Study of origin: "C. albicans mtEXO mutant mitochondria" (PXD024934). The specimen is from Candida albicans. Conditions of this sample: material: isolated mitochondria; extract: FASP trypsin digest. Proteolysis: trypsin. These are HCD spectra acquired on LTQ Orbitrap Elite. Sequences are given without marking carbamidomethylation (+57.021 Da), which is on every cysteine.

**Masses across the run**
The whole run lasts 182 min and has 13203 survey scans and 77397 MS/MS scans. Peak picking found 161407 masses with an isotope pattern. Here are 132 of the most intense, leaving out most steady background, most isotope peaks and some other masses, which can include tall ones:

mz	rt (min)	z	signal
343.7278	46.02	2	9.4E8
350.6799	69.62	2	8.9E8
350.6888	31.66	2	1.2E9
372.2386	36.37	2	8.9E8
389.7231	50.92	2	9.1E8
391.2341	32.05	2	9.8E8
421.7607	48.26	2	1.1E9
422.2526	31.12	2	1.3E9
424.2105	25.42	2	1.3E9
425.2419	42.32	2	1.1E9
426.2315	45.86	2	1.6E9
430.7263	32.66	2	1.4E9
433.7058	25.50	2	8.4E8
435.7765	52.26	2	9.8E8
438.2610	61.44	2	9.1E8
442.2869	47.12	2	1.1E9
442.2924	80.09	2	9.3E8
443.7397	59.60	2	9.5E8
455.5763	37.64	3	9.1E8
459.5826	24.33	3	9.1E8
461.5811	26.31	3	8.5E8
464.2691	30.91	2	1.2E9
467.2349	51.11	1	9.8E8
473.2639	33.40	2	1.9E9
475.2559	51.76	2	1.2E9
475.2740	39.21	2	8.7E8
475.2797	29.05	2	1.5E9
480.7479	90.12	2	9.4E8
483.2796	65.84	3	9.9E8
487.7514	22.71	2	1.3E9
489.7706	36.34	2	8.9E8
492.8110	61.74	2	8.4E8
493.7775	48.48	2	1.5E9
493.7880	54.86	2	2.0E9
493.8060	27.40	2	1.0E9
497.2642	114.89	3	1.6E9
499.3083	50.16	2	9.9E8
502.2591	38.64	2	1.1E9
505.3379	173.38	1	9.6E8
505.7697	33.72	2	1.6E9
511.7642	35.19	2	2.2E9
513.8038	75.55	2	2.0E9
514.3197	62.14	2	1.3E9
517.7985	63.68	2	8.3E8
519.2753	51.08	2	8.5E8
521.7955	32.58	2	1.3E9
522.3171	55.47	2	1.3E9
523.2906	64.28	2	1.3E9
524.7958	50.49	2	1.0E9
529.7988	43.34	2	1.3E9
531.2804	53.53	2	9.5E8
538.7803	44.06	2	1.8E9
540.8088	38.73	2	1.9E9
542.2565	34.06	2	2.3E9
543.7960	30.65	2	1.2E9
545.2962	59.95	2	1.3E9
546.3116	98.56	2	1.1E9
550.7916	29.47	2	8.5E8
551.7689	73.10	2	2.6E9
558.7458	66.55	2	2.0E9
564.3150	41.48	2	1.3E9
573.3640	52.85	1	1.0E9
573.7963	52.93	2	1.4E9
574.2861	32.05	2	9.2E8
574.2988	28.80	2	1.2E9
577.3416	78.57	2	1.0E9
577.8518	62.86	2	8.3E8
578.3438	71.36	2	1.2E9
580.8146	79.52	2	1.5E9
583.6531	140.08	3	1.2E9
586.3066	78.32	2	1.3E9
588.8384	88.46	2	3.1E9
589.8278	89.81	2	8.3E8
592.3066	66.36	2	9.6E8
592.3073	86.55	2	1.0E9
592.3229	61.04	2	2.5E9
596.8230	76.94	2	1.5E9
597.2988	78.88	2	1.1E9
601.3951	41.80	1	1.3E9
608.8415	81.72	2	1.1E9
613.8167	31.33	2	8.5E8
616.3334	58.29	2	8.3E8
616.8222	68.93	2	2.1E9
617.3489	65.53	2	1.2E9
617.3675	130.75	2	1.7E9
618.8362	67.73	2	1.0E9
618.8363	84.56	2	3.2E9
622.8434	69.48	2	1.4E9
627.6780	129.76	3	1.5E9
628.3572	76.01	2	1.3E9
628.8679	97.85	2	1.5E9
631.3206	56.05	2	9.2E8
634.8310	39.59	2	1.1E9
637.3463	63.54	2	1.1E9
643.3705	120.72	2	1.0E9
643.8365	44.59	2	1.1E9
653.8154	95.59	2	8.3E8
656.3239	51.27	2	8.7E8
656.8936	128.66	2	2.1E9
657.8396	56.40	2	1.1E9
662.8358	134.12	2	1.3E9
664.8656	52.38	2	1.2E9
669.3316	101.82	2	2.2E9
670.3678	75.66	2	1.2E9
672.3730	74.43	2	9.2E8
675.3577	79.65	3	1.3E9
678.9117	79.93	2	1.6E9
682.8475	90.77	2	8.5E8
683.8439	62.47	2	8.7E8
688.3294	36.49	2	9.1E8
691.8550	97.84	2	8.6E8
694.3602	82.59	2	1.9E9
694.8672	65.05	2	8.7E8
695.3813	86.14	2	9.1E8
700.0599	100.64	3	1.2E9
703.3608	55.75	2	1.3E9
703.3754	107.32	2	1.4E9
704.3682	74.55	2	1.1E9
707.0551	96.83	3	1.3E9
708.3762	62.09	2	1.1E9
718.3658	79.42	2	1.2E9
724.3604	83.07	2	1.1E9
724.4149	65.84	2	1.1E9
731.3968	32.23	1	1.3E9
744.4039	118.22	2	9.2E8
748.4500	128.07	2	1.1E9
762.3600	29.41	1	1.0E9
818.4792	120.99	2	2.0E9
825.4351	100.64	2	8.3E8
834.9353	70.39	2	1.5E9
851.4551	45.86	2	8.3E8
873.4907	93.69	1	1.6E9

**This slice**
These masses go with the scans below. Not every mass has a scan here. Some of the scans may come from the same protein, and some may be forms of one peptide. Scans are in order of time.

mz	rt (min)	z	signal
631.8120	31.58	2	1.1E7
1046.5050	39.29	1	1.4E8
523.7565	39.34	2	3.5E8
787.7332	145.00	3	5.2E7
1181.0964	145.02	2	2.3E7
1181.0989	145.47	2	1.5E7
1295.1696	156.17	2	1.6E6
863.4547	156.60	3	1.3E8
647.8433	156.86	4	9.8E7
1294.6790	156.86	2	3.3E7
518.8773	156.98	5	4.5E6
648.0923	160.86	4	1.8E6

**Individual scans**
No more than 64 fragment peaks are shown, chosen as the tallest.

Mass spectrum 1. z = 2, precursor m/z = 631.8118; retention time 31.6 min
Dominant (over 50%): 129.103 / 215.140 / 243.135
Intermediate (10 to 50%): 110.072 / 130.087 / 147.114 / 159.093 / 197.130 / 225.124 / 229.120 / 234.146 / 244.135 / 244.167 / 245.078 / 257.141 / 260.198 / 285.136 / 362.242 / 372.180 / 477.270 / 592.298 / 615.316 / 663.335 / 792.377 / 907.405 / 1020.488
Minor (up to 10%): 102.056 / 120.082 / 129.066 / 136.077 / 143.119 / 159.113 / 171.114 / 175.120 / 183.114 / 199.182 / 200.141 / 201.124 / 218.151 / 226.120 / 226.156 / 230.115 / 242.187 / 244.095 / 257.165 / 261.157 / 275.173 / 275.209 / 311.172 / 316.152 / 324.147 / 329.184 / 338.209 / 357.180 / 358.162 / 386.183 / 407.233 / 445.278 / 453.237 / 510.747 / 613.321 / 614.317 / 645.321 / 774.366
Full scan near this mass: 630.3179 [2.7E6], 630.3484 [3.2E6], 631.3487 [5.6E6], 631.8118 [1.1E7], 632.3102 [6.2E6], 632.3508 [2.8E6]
Peak identities: 147.114 = y1, 234.146 = y2, 362.242 = y3, 477.270 = y4, 592.298 = y5, 663.335 = y6, 792.377 = y7, 907.405 = y8, 1020.488 = y9, 510.747 = y9^2+, 243.135 = b2, 129.103 = y1-H2O, 130.087 = y1-NH3, 645.321 = y6-H2O, 774.366 = y7-H2O, 225.124 = b2-H2O, 338.209 = b3-H2O, 453.237 = b4-H2O, 102.056 = a1, 215.140 = a2, 201.124 = internal LD-CO, 229.120 = internal LD, 245.078 = internal DE, 358.162 = internal LDE
Possible peptides:
  ELLDEAN(deam)DKSK (prob. 99%)
From: Mitochondrial outer membrane protein OM14 C-terminal domain-containing protein (CAALFM_C101490WA, Q5A8Z9)

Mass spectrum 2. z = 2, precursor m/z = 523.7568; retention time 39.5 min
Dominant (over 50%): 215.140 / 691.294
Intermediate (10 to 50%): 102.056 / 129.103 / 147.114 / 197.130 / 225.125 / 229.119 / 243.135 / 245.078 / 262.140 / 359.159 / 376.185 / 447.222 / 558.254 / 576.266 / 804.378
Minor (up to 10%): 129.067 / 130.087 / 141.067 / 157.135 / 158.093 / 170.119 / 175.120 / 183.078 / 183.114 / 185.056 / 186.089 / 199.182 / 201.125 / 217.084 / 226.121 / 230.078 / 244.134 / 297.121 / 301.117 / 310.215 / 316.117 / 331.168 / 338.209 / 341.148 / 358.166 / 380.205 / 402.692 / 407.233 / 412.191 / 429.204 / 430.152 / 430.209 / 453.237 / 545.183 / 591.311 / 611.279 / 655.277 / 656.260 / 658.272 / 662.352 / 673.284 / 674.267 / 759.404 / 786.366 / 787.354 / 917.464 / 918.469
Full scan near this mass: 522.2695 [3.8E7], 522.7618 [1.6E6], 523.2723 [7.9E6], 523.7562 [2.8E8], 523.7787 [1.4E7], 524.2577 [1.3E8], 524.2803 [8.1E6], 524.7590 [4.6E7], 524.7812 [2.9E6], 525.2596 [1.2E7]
Compared with scan 1, the neutral mass is about 216.11 Da lighter. The peaks in common include that scan's b2 and y1. Moved by the same mass: scan 1's y5 to 376.185 (y3 here), y6 to 447.222 (y4 here), y7 to 576.266 (y5 here), y8 to 691.294 (y6 here), y9 to 804.378 (y7 here).
Peak identities: 147.114 = y1, 262.140 = y2, 376.185 = y3, 447.222 = y4, 576.266 = y5, 691.294 = y6, 804.378 = y7, 402.692 = y7^2+, 917.464 = y8, 243.135 = b2, 129.103 = y1-H2O, 130.087 = y1-NH3, 244.134 = y2-H2O, 359.159 = y3-NH3, 558.254 = y5-H2O, 673.284 = y6-H2O, 674.267 = y6-NH3, 786.366 = y7-H2O, 787.354 = y7-NH3, 225.125 = b2-H2O, 338.209 = b3-H2O, 453.237 = b4-H2O, 102.056 = a1, 215.140 = a2, 158.093 = internal AN-CO, 186.089 = internal AN, 201.125 = internal LD-CO, 217.084 = internal DE-CO, 229.119 = internal LD, 230.078 = internal ND, 245.078 = internal DE, 301.117 = internal AND, 316.117 = internal DEA, 358.166 = internal LDE, 429.204 = internal LDEA, 918.469 = y8 13C
Possible peptides:
  ELLDEANDK (prob. 99%)
From: Mitochondrial outer membrane protein OM14 C-terminal domain-containing protein (CAALFM_C101490WA, Q5A8Z9)

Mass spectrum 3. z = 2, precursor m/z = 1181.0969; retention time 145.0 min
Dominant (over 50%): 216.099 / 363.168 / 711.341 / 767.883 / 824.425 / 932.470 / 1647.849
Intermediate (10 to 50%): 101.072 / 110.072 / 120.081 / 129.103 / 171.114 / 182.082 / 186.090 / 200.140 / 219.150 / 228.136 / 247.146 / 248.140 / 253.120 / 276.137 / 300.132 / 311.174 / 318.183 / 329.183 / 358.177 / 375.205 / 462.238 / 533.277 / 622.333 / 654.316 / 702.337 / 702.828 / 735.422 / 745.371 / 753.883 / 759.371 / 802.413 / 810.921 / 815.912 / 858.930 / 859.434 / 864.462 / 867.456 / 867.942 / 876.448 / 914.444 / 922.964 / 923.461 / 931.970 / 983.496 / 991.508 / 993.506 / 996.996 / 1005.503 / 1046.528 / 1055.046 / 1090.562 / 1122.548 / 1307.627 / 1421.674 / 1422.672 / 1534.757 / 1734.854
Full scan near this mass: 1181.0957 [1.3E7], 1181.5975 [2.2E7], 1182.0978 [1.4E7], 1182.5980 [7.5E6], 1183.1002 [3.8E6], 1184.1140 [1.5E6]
Peak identities: 182.082 = y1, 253.120 = y2, 622.333 = b5, 735.422 = b6, 864.462 = b7, 993.506 = b8, 1122.548 = b9, 1307.627 = b11, 654.316 = b11^2+, 1421.674 = b12, 711.341 = b12^2+, 1534.757 = b13, 767.883 = b13^2+, 1647.849 = b14, 824.425 = b14^2+, 867.942 = b15^2+, 931.970 = b16^2+, 1005.503 = b17^2+, 1055.046 = b18^2+, 1090.562 = b19^2+, 702.337 = b12-H2O^2+, 702.828 = b12-NH3^2+, 759.371 = b13-NH3^2+, 815.912 = b14-NH3^2+, 858.930 = b15-H2O^2+, 859.434 = b15-NH3^2+, 922.964 = b16-H2O^2+, 923.461 = b16-NH3^2+, 996.996 = b17-NH3^2+, 1046.528 = b18-NH3^2+, 171.114 = internal VA, 186.090 = internal GQ, 200.140 = internal LN-CO, 216.099 = internal SQ, 219.150 = internal FV-CO, 228.136 = internal LN, 247.146 = internal FV, 248.140 = internal QF-CO, 276.137 = internal QF, 300.132 = internal GQN, 311.174 = internal LSQ-H2O, 318.183 = internal FVA, 329.183 = internal LSQ, 363.168 = internal SQF, 375.205 = internal QFV, 462.238 = internal SQFV, 101.072 = imm(Q), 110.072 = imm(H), 120.081 = imm(F), 932.470 = b16^2+ 13C, 1422.672 = b12 13C
Possible peptides:
  KELNHLEEEGQNLLSQFVAY (prob. 99%)
From: Mitochondrial outer membrane protein OM14 C-terminal domain-containing protein (CAALFM_C101490WA, Q5A8Z9)

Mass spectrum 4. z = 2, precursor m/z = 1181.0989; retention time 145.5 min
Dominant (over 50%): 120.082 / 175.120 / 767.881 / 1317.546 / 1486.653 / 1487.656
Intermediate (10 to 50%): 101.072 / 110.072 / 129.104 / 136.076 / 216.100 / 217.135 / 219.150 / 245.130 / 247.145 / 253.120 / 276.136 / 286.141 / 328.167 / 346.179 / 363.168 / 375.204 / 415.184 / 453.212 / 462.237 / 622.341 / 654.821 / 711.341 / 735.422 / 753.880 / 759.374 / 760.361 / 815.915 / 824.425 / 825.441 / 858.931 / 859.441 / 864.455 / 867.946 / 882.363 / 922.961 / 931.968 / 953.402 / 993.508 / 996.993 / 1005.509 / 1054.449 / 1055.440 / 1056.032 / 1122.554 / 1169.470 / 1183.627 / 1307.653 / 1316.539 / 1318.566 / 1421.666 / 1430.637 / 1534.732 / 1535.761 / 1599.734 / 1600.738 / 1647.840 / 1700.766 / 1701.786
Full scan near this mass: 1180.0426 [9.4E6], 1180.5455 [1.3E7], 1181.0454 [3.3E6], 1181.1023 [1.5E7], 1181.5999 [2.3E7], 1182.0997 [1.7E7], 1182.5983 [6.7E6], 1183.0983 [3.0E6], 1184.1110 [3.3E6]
The same precursor as scan 3. Recurring here: scan 3's b13, b13^2+, b14, b14^2+, b15^2+, b16^2+, b17^2+ and y2.
Peak identities: 253.120 = y2, 622.341 = b5, 735.422 = b6, 864.455 = b7, 993.508 = b8, 1122.554 = b9, 1307.653 = b11, 1421.666 = b12, 711.341 = b12^2+, 1534.732 = b13, 767.881 = b13^2+, 1647.840 = b14, 824.425 = b14^2+, 867.946 = b15^2+, 931.968 = b16^2+, 1005.509 = b17^2+, 759.374 = b13-NH3^2+, 815.915 = b14-NH3^2+, 858.931 = b15-H2O^2+, 859.441 = b15-NH3^2+, 922.961 = b16-H2O^2+, 996.993 = b17-NH3^2+, 363.168 = internal SQF, 375.204 = internal QFV, 462.237 = internal SQFV, 101.072 = imm(Q), 110.072 = imm(H), 120.082 = imm(F), 136.076 = imm(Y)
Possible peptides:
  KELNHLEEEGQNLLSQFVAY (prob. 99%)
From: Mitochondrial outer membrane protein OM14 C-terminal domain-containing protein (CAALFM_C101490WA, Q5A8Z9)

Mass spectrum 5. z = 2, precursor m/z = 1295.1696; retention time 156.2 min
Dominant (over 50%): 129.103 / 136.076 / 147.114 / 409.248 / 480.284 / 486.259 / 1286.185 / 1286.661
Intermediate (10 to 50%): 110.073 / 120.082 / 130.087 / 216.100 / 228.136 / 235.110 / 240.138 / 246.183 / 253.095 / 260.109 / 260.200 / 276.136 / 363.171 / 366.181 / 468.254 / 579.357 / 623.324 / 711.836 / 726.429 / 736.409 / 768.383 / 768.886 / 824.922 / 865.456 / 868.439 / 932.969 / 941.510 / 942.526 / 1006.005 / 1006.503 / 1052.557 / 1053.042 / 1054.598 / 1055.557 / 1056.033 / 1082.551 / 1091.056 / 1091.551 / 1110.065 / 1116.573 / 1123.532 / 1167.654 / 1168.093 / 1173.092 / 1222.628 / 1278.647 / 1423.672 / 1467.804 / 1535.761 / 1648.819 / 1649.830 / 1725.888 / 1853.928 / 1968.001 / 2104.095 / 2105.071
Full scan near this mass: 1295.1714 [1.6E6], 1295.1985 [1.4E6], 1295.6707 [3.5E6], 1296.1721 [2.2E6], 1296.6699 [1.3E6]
Peak identities: 147.114 = y1, 246.183 = y2, 409.248 = y3, 480.284 = y4, 579.357 = y5, 726.429 = y6, 941.510 = y8, 1054.598 = y9, 1853.928 = y16, 2104.095 = y18, 1052.557 = y18^2+, 1110.065 = y19^2+, 486.259 = b4, 623.324 = b5, 736.409 = b6, 865.456 = b7, 1123.532 = b9, 711.836 = b12^2+, 1535.761 = b13, 768.383 = b13^2+, 1648.819 = b14, 824.922 = b14^2+, 868.439 = b15^2+, 1006.005 = b17^2+, 1055.557 = b18^2+, 1091.056 = b19^2+, 129.103 = y1-H2O, 130.087 = y1-NH3, 1222.628 = y21-NH3^2+, 240.138 = b2-H2O, 468.254 = b4-H2O, 1082.551 = b19-NH3^2+, 1286.185 = precursor-H2O^2+, 1286.661 = precursor-NH3^2+, 216.100 = internal SQ, 228.136 = internal NL, 235.110 = internal AY, 253.095 = internal N(deam)H, 276.136 = internal QF, 363.171 = internal SQF, 366.181 = internal LN(deam)H, 110.073 = imm(H), 120.082 = imm(F), 136.076 = imm(Y), 768.886 = b13^2+ 13C, 1006.503 = b17^2+ 13C, 1091.551 = b19^2+ 13C, 1649.830 = b14 13C
Possible peptides:
  KELN(deam)HLEEEGQNLLSQFVAYVK (prob. 98%)
From: Mitochondrial outer membrane protein OM14 C-terminal domain-containing protein (CAALFM_C101490WA, Q5A8Z9)

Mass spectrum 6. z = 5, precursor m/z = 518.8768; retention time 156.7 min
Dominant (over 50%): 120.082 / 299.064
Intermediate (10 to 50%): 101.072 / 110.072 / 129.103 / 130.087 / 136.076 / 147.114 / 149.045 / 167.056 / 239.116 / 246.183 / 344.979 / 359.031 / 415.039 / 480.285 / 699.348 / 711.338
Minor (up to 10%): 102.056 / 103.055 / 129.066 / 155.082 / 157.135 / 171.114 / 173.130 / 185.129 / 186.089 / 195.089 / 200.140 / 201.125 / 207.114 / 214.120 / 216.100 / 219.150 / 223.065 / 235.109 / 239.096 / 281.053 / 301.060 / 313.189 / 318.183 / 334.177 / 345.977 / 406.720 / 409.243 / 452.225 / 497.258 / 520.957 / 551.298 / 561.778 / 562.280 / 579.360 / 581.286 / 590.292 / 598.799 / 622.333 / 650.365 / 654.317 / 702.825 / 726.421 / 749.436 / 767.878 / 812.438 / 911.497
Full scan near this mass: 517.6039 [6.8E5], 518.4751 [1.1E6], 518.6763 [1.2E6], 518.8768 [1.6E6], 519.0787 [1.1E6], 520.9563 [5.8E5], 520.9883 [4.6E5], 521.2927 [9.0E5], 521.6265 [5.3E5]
Peak identities: 147.114 = y1, 246.183 = y2, 409.243 = y3, 480.285 = y4, 579.360 = y5, 726.421 = y6, 622.333 = b5, 497.258 = b8^2+, 561.778 = b9^2+, 590.292 = b10^2+, 654.317 = b11^2+, 711.338 = b12^2+, 767.878 = b13^2+, 129.103 = y1-H2O, 130.087 = y1-NH3, 581.286 = b10-H2O^2+, 702.825 = b12-NH3^2+, 318.183 = internal FVA, 334.177 = internal VAY, 101.072 = imm(Q), 102.056 = imm(E), 110.072 = imm(H), 120.082 = imm(F), 136.076 = imm(Y), 562.280 = b9^2+ 13C
Possible peptides:
  KELNHLEEEGQNLLSQFVAYVK via the M+2 peak (prob. 99%)
From: Mitochondrial outer membrane protein OM14 C-terminal domain-containing protein (CAALFM_C101490WA, Q5A8Z9)

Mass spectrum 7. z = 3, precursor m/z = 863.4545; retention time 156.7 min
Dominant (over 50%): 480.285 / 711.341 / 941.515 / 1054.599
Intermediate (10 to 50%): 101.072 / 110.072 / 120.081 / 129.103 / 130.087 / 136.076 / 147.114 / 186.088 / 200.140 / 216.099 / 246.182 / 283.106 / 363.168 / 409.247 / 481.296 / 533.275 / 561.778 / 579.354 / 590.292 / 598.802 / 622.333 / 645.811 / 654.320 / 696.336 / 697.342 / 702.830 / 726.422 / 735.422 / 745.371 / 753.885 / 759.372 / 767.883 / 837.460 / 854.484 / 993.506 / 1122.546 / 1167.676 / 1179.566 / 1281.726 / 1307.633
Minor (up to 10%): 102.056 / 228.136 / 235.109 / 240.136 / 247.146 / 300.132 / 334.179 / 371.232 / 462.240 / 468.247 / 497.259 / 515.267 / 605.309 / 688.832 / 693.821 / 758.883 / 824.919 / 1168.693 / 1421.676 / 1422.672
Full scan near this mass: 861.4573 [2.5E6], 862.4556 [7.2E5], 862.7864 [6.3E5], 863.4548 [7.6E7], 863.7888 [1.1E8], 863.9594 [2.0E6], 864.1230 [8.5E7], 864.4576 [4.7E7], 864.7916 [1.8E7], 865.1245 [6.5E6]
Relative to scan 5, this peptide measures about 0.98 Da lighter. Shared peaks include that scan's y1, y2, y3, y4, y5, y6, y8 and y9. Shifted by that mass, divided by the ion's charge: that scan's b5 to 622.333, b6 to 735.422, b9 to 1122.546, b12^2+ to 711.341, b13^2+ to 767.883.
Peak identities: 147.114 = y1, 246.182 = y2, 409.247 = y3, 480.285 = y4, 579.354 = y5, 726.422 = y6, 854.484 = y7, 941.515 = y8, 1054.599 = y9, 1167.676 = y10, 1281.726 = y11, 371.232 = b3, 622.333 = b5, 735.422 = b6, 993.506 = b8, 497.259 = b8^2+, 1122.546 = b9, 561.778 = b9^2+, 1179.566 = b10, 590.292 = b10^2+, 1307.633 = b11, 654.320 = b11^2+, 1421.676 = b12, 711.341 = b12^2+, 767.883 = b13^2+, 129.103 = y1-H2O, 130.087 = y1-NH3, 837.460 = y7-NH3, 240.136 = b2-H2O, 468.247 = b4-NH3, 605.309 = b5-NH3, 645.811 = b11-NH3^2+, 702.830 = b12-NH3^2+, 758.883 = b13-H2O^2+, 759.372 = b13-NH3^2+, 186.088 = internal GQ, 200.140 = internal LN-CO, 216.099 = internal SQ, 228.136 = internal LN, 235.109 = internal AY, 247.146 = internal FV, 300.132 = internal GQN, 334.179 = internal VAY, 363.168 = internal SQF, 462.240 = internal SQFV, 101.072 = imm(Q), 102.056 = imm(E), 110.072 = imm(H), 120.081 = imm(F), 136.076 = imm(Y), 1422.672 = b12 13C
Possible peptides:
  KELNHLEEEGQNLLSQFVAYVK (prob. 99%)
From: Mitochondrial outer membrane protein OM14 C-terminal domain-containing protein (CAALFM_C101490WA, Q5A8Z9)

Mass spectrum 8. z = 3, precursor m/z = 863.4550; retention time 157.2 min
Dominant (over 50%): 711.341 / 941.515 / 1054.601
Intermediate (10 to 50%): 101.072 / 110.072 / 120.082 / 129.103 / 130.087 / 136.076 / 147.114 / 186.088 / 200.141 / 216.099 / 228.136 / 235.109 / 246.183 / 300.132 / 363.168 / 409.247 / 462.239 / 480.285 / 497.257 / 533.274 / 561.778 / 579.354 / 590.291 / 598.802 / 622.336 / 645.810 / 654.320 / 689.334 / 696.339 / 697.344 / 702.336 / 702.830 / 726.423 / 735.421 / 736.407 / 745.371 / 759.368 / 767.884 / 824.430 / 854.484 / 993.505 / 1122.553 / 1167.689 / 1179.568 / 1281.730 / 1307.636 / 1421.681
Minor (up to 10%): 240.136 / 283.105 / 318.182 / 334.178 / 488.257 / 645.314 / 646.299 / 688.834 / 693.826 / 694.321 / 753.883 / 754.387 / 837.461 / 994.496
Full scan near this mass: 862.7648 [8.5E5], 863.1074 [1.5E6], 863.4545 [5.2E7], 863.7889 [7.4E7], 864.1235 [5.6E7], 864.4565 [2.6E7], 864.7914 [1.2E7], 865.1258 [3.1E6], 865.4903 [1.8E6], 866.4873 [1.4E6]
The same precursor as scan 7. The peaks in common include scan 7's y4, y5, y6, y7, y8, y9, y10 and y11.
Peak identities: 147.114 = y1, 246.183 = y2, 409.247 = y3, 480.285 = y4, 579.354 = y5, 726.423 = y6, 854.484 = y7, 941.515 = y8, 1054.601 = y9, 1167.689 = y10, 1281.730 = y11, 622.336 = b5, 735.421 = b6, 993.505 = b8, 497.257 = b8^2+, 1122.553 = b9, 561.778 = b9^2+, 1179.568 = b10, 590.291 = b10^2+, 1307.636 = b11, 654.320 = b11^2+, 1421.681 = b12, 711.341 = b12^2+, 767.884 = b13^2+, 824.430 = b14^2+, 129.103 = y1-H2O, 130.087 = y1-NH3, 837.461 = y7-NH3, 240.136 = b2-H2O, 488.257 = b8-H2O^2+, 645.314 = b11-H2O^2+, 645.810 = b11-NH3^2+, 702.336 = b12-H2O^2+, 702.830 = b12-NH3^2+, 759.368 = b13-NH3^2+, 186.088 = internal GQ, 200.141 = internal LN-CO, 216.099 = internal SQ, 228.136 = internal LN, 235.109 = internal AY, 300.132 = internal GQN, 318.182 = internal FVA, 334.178 = internal VAY, 363.168 = internal SQF, 462.239 = internal SQFV, 101.072 = imm(Q), 110.072 = imm(H), 120.082 = imm(F), 136.076 = imm(Y)
Possible peptides:
  KELNHLEEEGQNLLSQFVAYVK (prob. 99%)
From: Mitochondrial outer membrane protein OM14 C-terminal domain-containing protein (CAALFM_C101490WA, Q5A8Z9)

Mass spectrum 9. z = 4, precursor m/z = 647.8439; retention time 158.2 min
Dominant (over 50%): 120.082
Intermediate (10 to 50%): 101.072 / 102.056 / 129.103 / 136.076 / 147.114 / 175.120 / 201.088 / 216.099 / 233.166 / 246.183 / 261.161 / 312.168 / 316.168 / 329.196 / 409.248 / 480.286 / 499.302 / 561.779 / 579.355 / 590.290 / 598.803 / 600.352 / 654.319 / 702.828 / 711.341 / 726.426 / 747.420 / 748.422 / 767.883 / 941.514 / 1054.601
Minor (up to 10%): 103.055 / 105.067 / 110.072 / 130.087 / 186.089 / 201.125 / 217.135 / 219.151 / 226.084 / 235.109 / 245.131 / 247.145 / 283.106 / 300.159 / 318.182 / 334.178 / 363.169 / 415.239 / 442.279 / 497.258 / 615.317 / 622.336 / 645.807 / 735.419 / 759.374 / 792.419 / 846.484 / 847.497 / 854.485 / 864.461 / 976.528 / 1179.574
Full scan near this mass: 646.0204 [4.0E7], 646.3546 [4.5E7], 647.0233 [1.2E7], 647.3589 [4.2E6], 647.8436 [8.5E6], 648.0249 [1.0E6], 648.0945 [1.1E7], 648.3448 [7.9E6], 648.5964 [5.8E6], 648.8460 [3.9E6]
The same neutral mass as scan 8, at another charge. Recurring here: scan 8's y2, y3, y4, y5, y6, y7, y8 and y9.
Peak identities: 147.114 = y1, 246.183 = y2, 409.248 = y3, 480.286 = y4, 579.355 = y5, 726.426 = y6, 854.485 = y7, 941.514 = y8, 1054.601 = y9, 622.336 = b5, 735.419 = b6, 864.461 = b7, 497.258 = b8^2+, 561.779 = b9^2+, 1179.574 = b10, 590.290 = b10^2+, 654.319 = b11^2+, 711.341 = b12^2+, 767.883 = b13^2+, 129.103 = y1-H2O, 130.087 = y1-NH3, 645.807 = b11-NH3^2+, 702.828 = b12-NH3^2+, 759.374 = b13-NH3^2+, 186.089 = internal GQ, 201.125 = internal LS, 216.099 = internal SQ, 219.151 = internal FV-CO, 235.109 = internal AY, 247.145 = internal FV, 318.182 = internal FVA, 334.178 = internal VAY, 363.169 = internal SQF, 101.072 = imm(Q), 102.056 = imm(E), 110.072 = imm(H), 120.082 = imm(F), 136.076 = imm(Y)
Possible peptides:
  KELNHLEEEGQNLLSQFVAYVK (prob. 99%)
From: Mitochondrial outer membrane protein OM14 C-terminal domain-containing protein (CAALFM_C101490WA, Q5A8Z9)

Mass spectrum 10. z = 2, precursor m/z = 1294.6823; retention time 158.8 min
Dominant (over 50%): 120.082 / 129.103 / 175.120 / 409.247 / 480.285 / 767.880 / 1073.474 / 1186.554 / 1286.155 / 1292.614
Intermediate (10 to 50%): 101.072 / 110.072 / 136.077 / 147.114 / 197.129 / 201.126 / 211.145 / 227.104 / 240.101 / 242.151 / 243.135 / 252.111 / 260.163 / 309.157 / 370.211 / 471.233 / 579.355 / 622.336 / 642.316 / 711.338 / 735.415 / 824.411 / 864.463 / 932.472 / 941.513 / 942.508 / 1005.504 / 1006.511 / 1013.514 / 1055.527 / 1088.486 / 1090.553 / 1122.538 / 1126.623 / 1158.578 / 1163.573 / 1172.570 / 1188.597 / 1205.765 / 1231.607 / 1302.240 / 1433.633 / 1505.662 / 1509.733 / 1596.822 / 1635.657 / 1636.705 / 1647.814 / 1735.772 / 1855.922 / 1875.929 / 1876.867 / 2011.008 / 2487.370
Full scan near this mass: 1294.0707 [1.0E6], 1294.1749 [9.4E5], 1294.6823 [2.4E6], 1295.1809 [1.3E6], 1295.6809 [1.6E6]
Same neutral mass as scan 9, in a different charge state. Shared peaks include that scan's b7, b12^2+, b13^2+, y1, y3, y4, y5 and y8.
Peak identities: 147.114 = y1, 409.247 = y3, 480.285 = y4, 579.355 = y5, 941.513 = y8, 622.336 = b5, 735.415 = b6, 864.463 = b7, 1122.538 = b9, 711.338 = b12^2+, 767.880 = b13^2+, 1647.814 = b14, 824.411 = b14^2+, 1005.504 = b17^2+, 1090.553 = b19^2+, 129.103 = y1-H2O, 1163.573 = b20-NH3^2+, 1286.155 = precursor-NH3^2+, 101.072 = imm(Q), 110.072 = imm(H), 120.082 = imm(F), 136.077 = imm(Y), 942.508 = y8 13C
Possible peptides:
  KELNHLEEEGQNLLSQFVAYVK (prob. 99%)
From: Mitochondrial outer membrane protein OM14 C-terminal domain-containing protein (CAALFM_C101490WA, Q5A8Z9)

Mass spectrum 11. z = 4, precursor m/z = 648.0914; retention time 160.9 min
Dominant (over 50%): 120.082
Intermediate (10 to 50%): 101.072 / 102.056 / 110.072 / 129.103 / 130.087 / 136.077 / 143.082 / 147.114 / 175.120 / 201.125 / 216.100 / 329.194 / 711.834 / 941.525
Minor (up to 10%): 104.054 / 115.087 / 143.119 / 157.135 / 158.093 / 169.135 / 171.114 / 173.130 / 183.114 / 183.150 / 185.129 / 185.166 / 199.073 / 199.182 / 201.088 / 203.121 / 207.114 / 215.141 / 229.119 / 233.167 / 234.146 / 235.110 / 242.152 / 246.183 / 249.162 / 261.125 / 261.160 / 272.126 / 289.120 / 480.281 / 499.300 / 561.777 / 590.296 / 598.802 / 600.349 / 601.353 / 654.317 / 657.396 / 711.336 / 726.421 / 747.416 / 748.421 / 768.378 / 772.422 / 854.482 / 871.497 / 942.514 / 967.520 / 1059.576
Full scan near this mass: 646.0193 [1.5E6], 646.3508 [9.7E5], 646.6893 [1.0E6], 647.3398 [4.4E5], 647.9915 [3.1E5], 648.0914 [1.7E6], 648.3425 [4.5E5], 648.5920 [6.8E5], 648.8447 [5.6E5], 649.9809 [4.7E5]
The same neutral mass as scan 5, at another charge, but 5 min later. A modification may sit on another residue here, which would move the fragments between the two sites. Shared peaks include scan 5's b12^2+, b13^2+, y1, y2, y4, y6 and y8.
Peak identities: 147.114 = y1, 246.183 = y2, 480.281 = y4, 726.421 = y6, 854.482 = y7, 941.525 = y8, 561.777 = b9^2+, 590.296 = b10^2+, 654.317 = b11^2+, 711.834 = b12^2+, 768.378 = b13^2+, 129.103 = y1-H2O, 130.087 = y1-NH3, 101.072 = imm(Q), 102.056 = imm(E), 110.072 = imm(H), 120.082 = imm(F), 136.077 = imm(Y)
Possible peptides:
  KELNHLEEEGQN(deam)LLSQFVAYVK (prob. 85%)
  KELNHLEEEGQNLLSQFVAYVK via the M+1 peak (prob. 10%)
Either deamidation, or the instrument picked a heavier isotope.
From: Mitochondrial outer membrane protein OM14 C-terminal domain-containing protein (CAALFM_C101490WA, Q5A8Z9)

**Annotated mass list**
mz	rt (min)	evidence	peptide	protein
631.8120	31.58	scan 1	ELLDEAN(deam)DKSK	Mitochondrial outer membrane protein OM14 C-terminal domain-containing protein (Q5A8Z9)
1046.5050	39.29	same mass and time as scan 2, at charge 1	ELLDEANDK	Mitochondrial outer membrane protein OM14 C-terminal domain-containing protein (Q5A8Z9)
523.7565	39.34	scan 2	ELLDEANDK	Mitochondrial outer membrane protein OM14 C-terminal domain-containing protein (Q5A8Z9)
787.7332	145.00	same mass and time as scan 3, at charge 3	KELNHLEEEGQNLLSQFVAY	Mitochondrial outer membrane protein OM14 C-terminal domain-containing protein (Q5A8Z9)
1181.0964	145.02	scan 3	KELNHLEEEGQNLLSQFVAY	Mitochondrial outer membrane protein OM14 C-terminal domain-containing protein (Q5A8Z9)
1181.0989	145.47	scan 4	KELNHLEEEGQNLLSQFVAY	Mitochondrial outer membrane protein OM14 C-terminal domain-containing protein (Q5A8Z9)
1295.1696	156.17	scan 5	KELN(deam)HLEEEGQNLLSQFVAYVK	Mitochondrial outer membrane protein OM14 C-terminal domain-containing protein (Q5A8Z9)
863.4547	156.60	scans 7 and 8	KELNHLEEEGQNLLSQFVAYVK	Mitochondrial outer membrane protein OM14 C-terminal domain-containing protein (Q5A8Z9)
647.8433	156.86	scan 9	KELNHLEEEGQNLLSQFVAYVK	Mitochondrial outer membrane protein OM14 C-terminal domain-containing protein (Q5A8Z9)
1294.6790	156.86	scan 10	KELNHLEEEGQNLLSQFVAYVK	Mitochondrial outer membrane protein OM14 C-terminal domain-containing protein (Q5A8Z9)
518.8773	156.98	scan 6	KELNHLEEEGQNLLSQFVAYVK via the M+2 peak	Mitochondrial outer membrane protein OM14 C-terminal domain-containing protein (Q5A8Z9)
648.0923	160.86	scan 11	KELNHLEEEGQN(deam)LLSQFVAYVK	Mitochondrial outer membrane protein OM14 C-terminal domain-containing protein (Q5A8Z9)

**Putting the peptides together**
- Scans 1, 2, 3, 4, 5, 6, 7, 8, 9, 10 and 11: 4 peptides of Mitochondrial outer membrane protein OM14 C-terminal domain-containing protein (CAALFM_C101490WA, Q5A8Z9). These scans cover residues 61-71 and 79-100 of its 200 residues.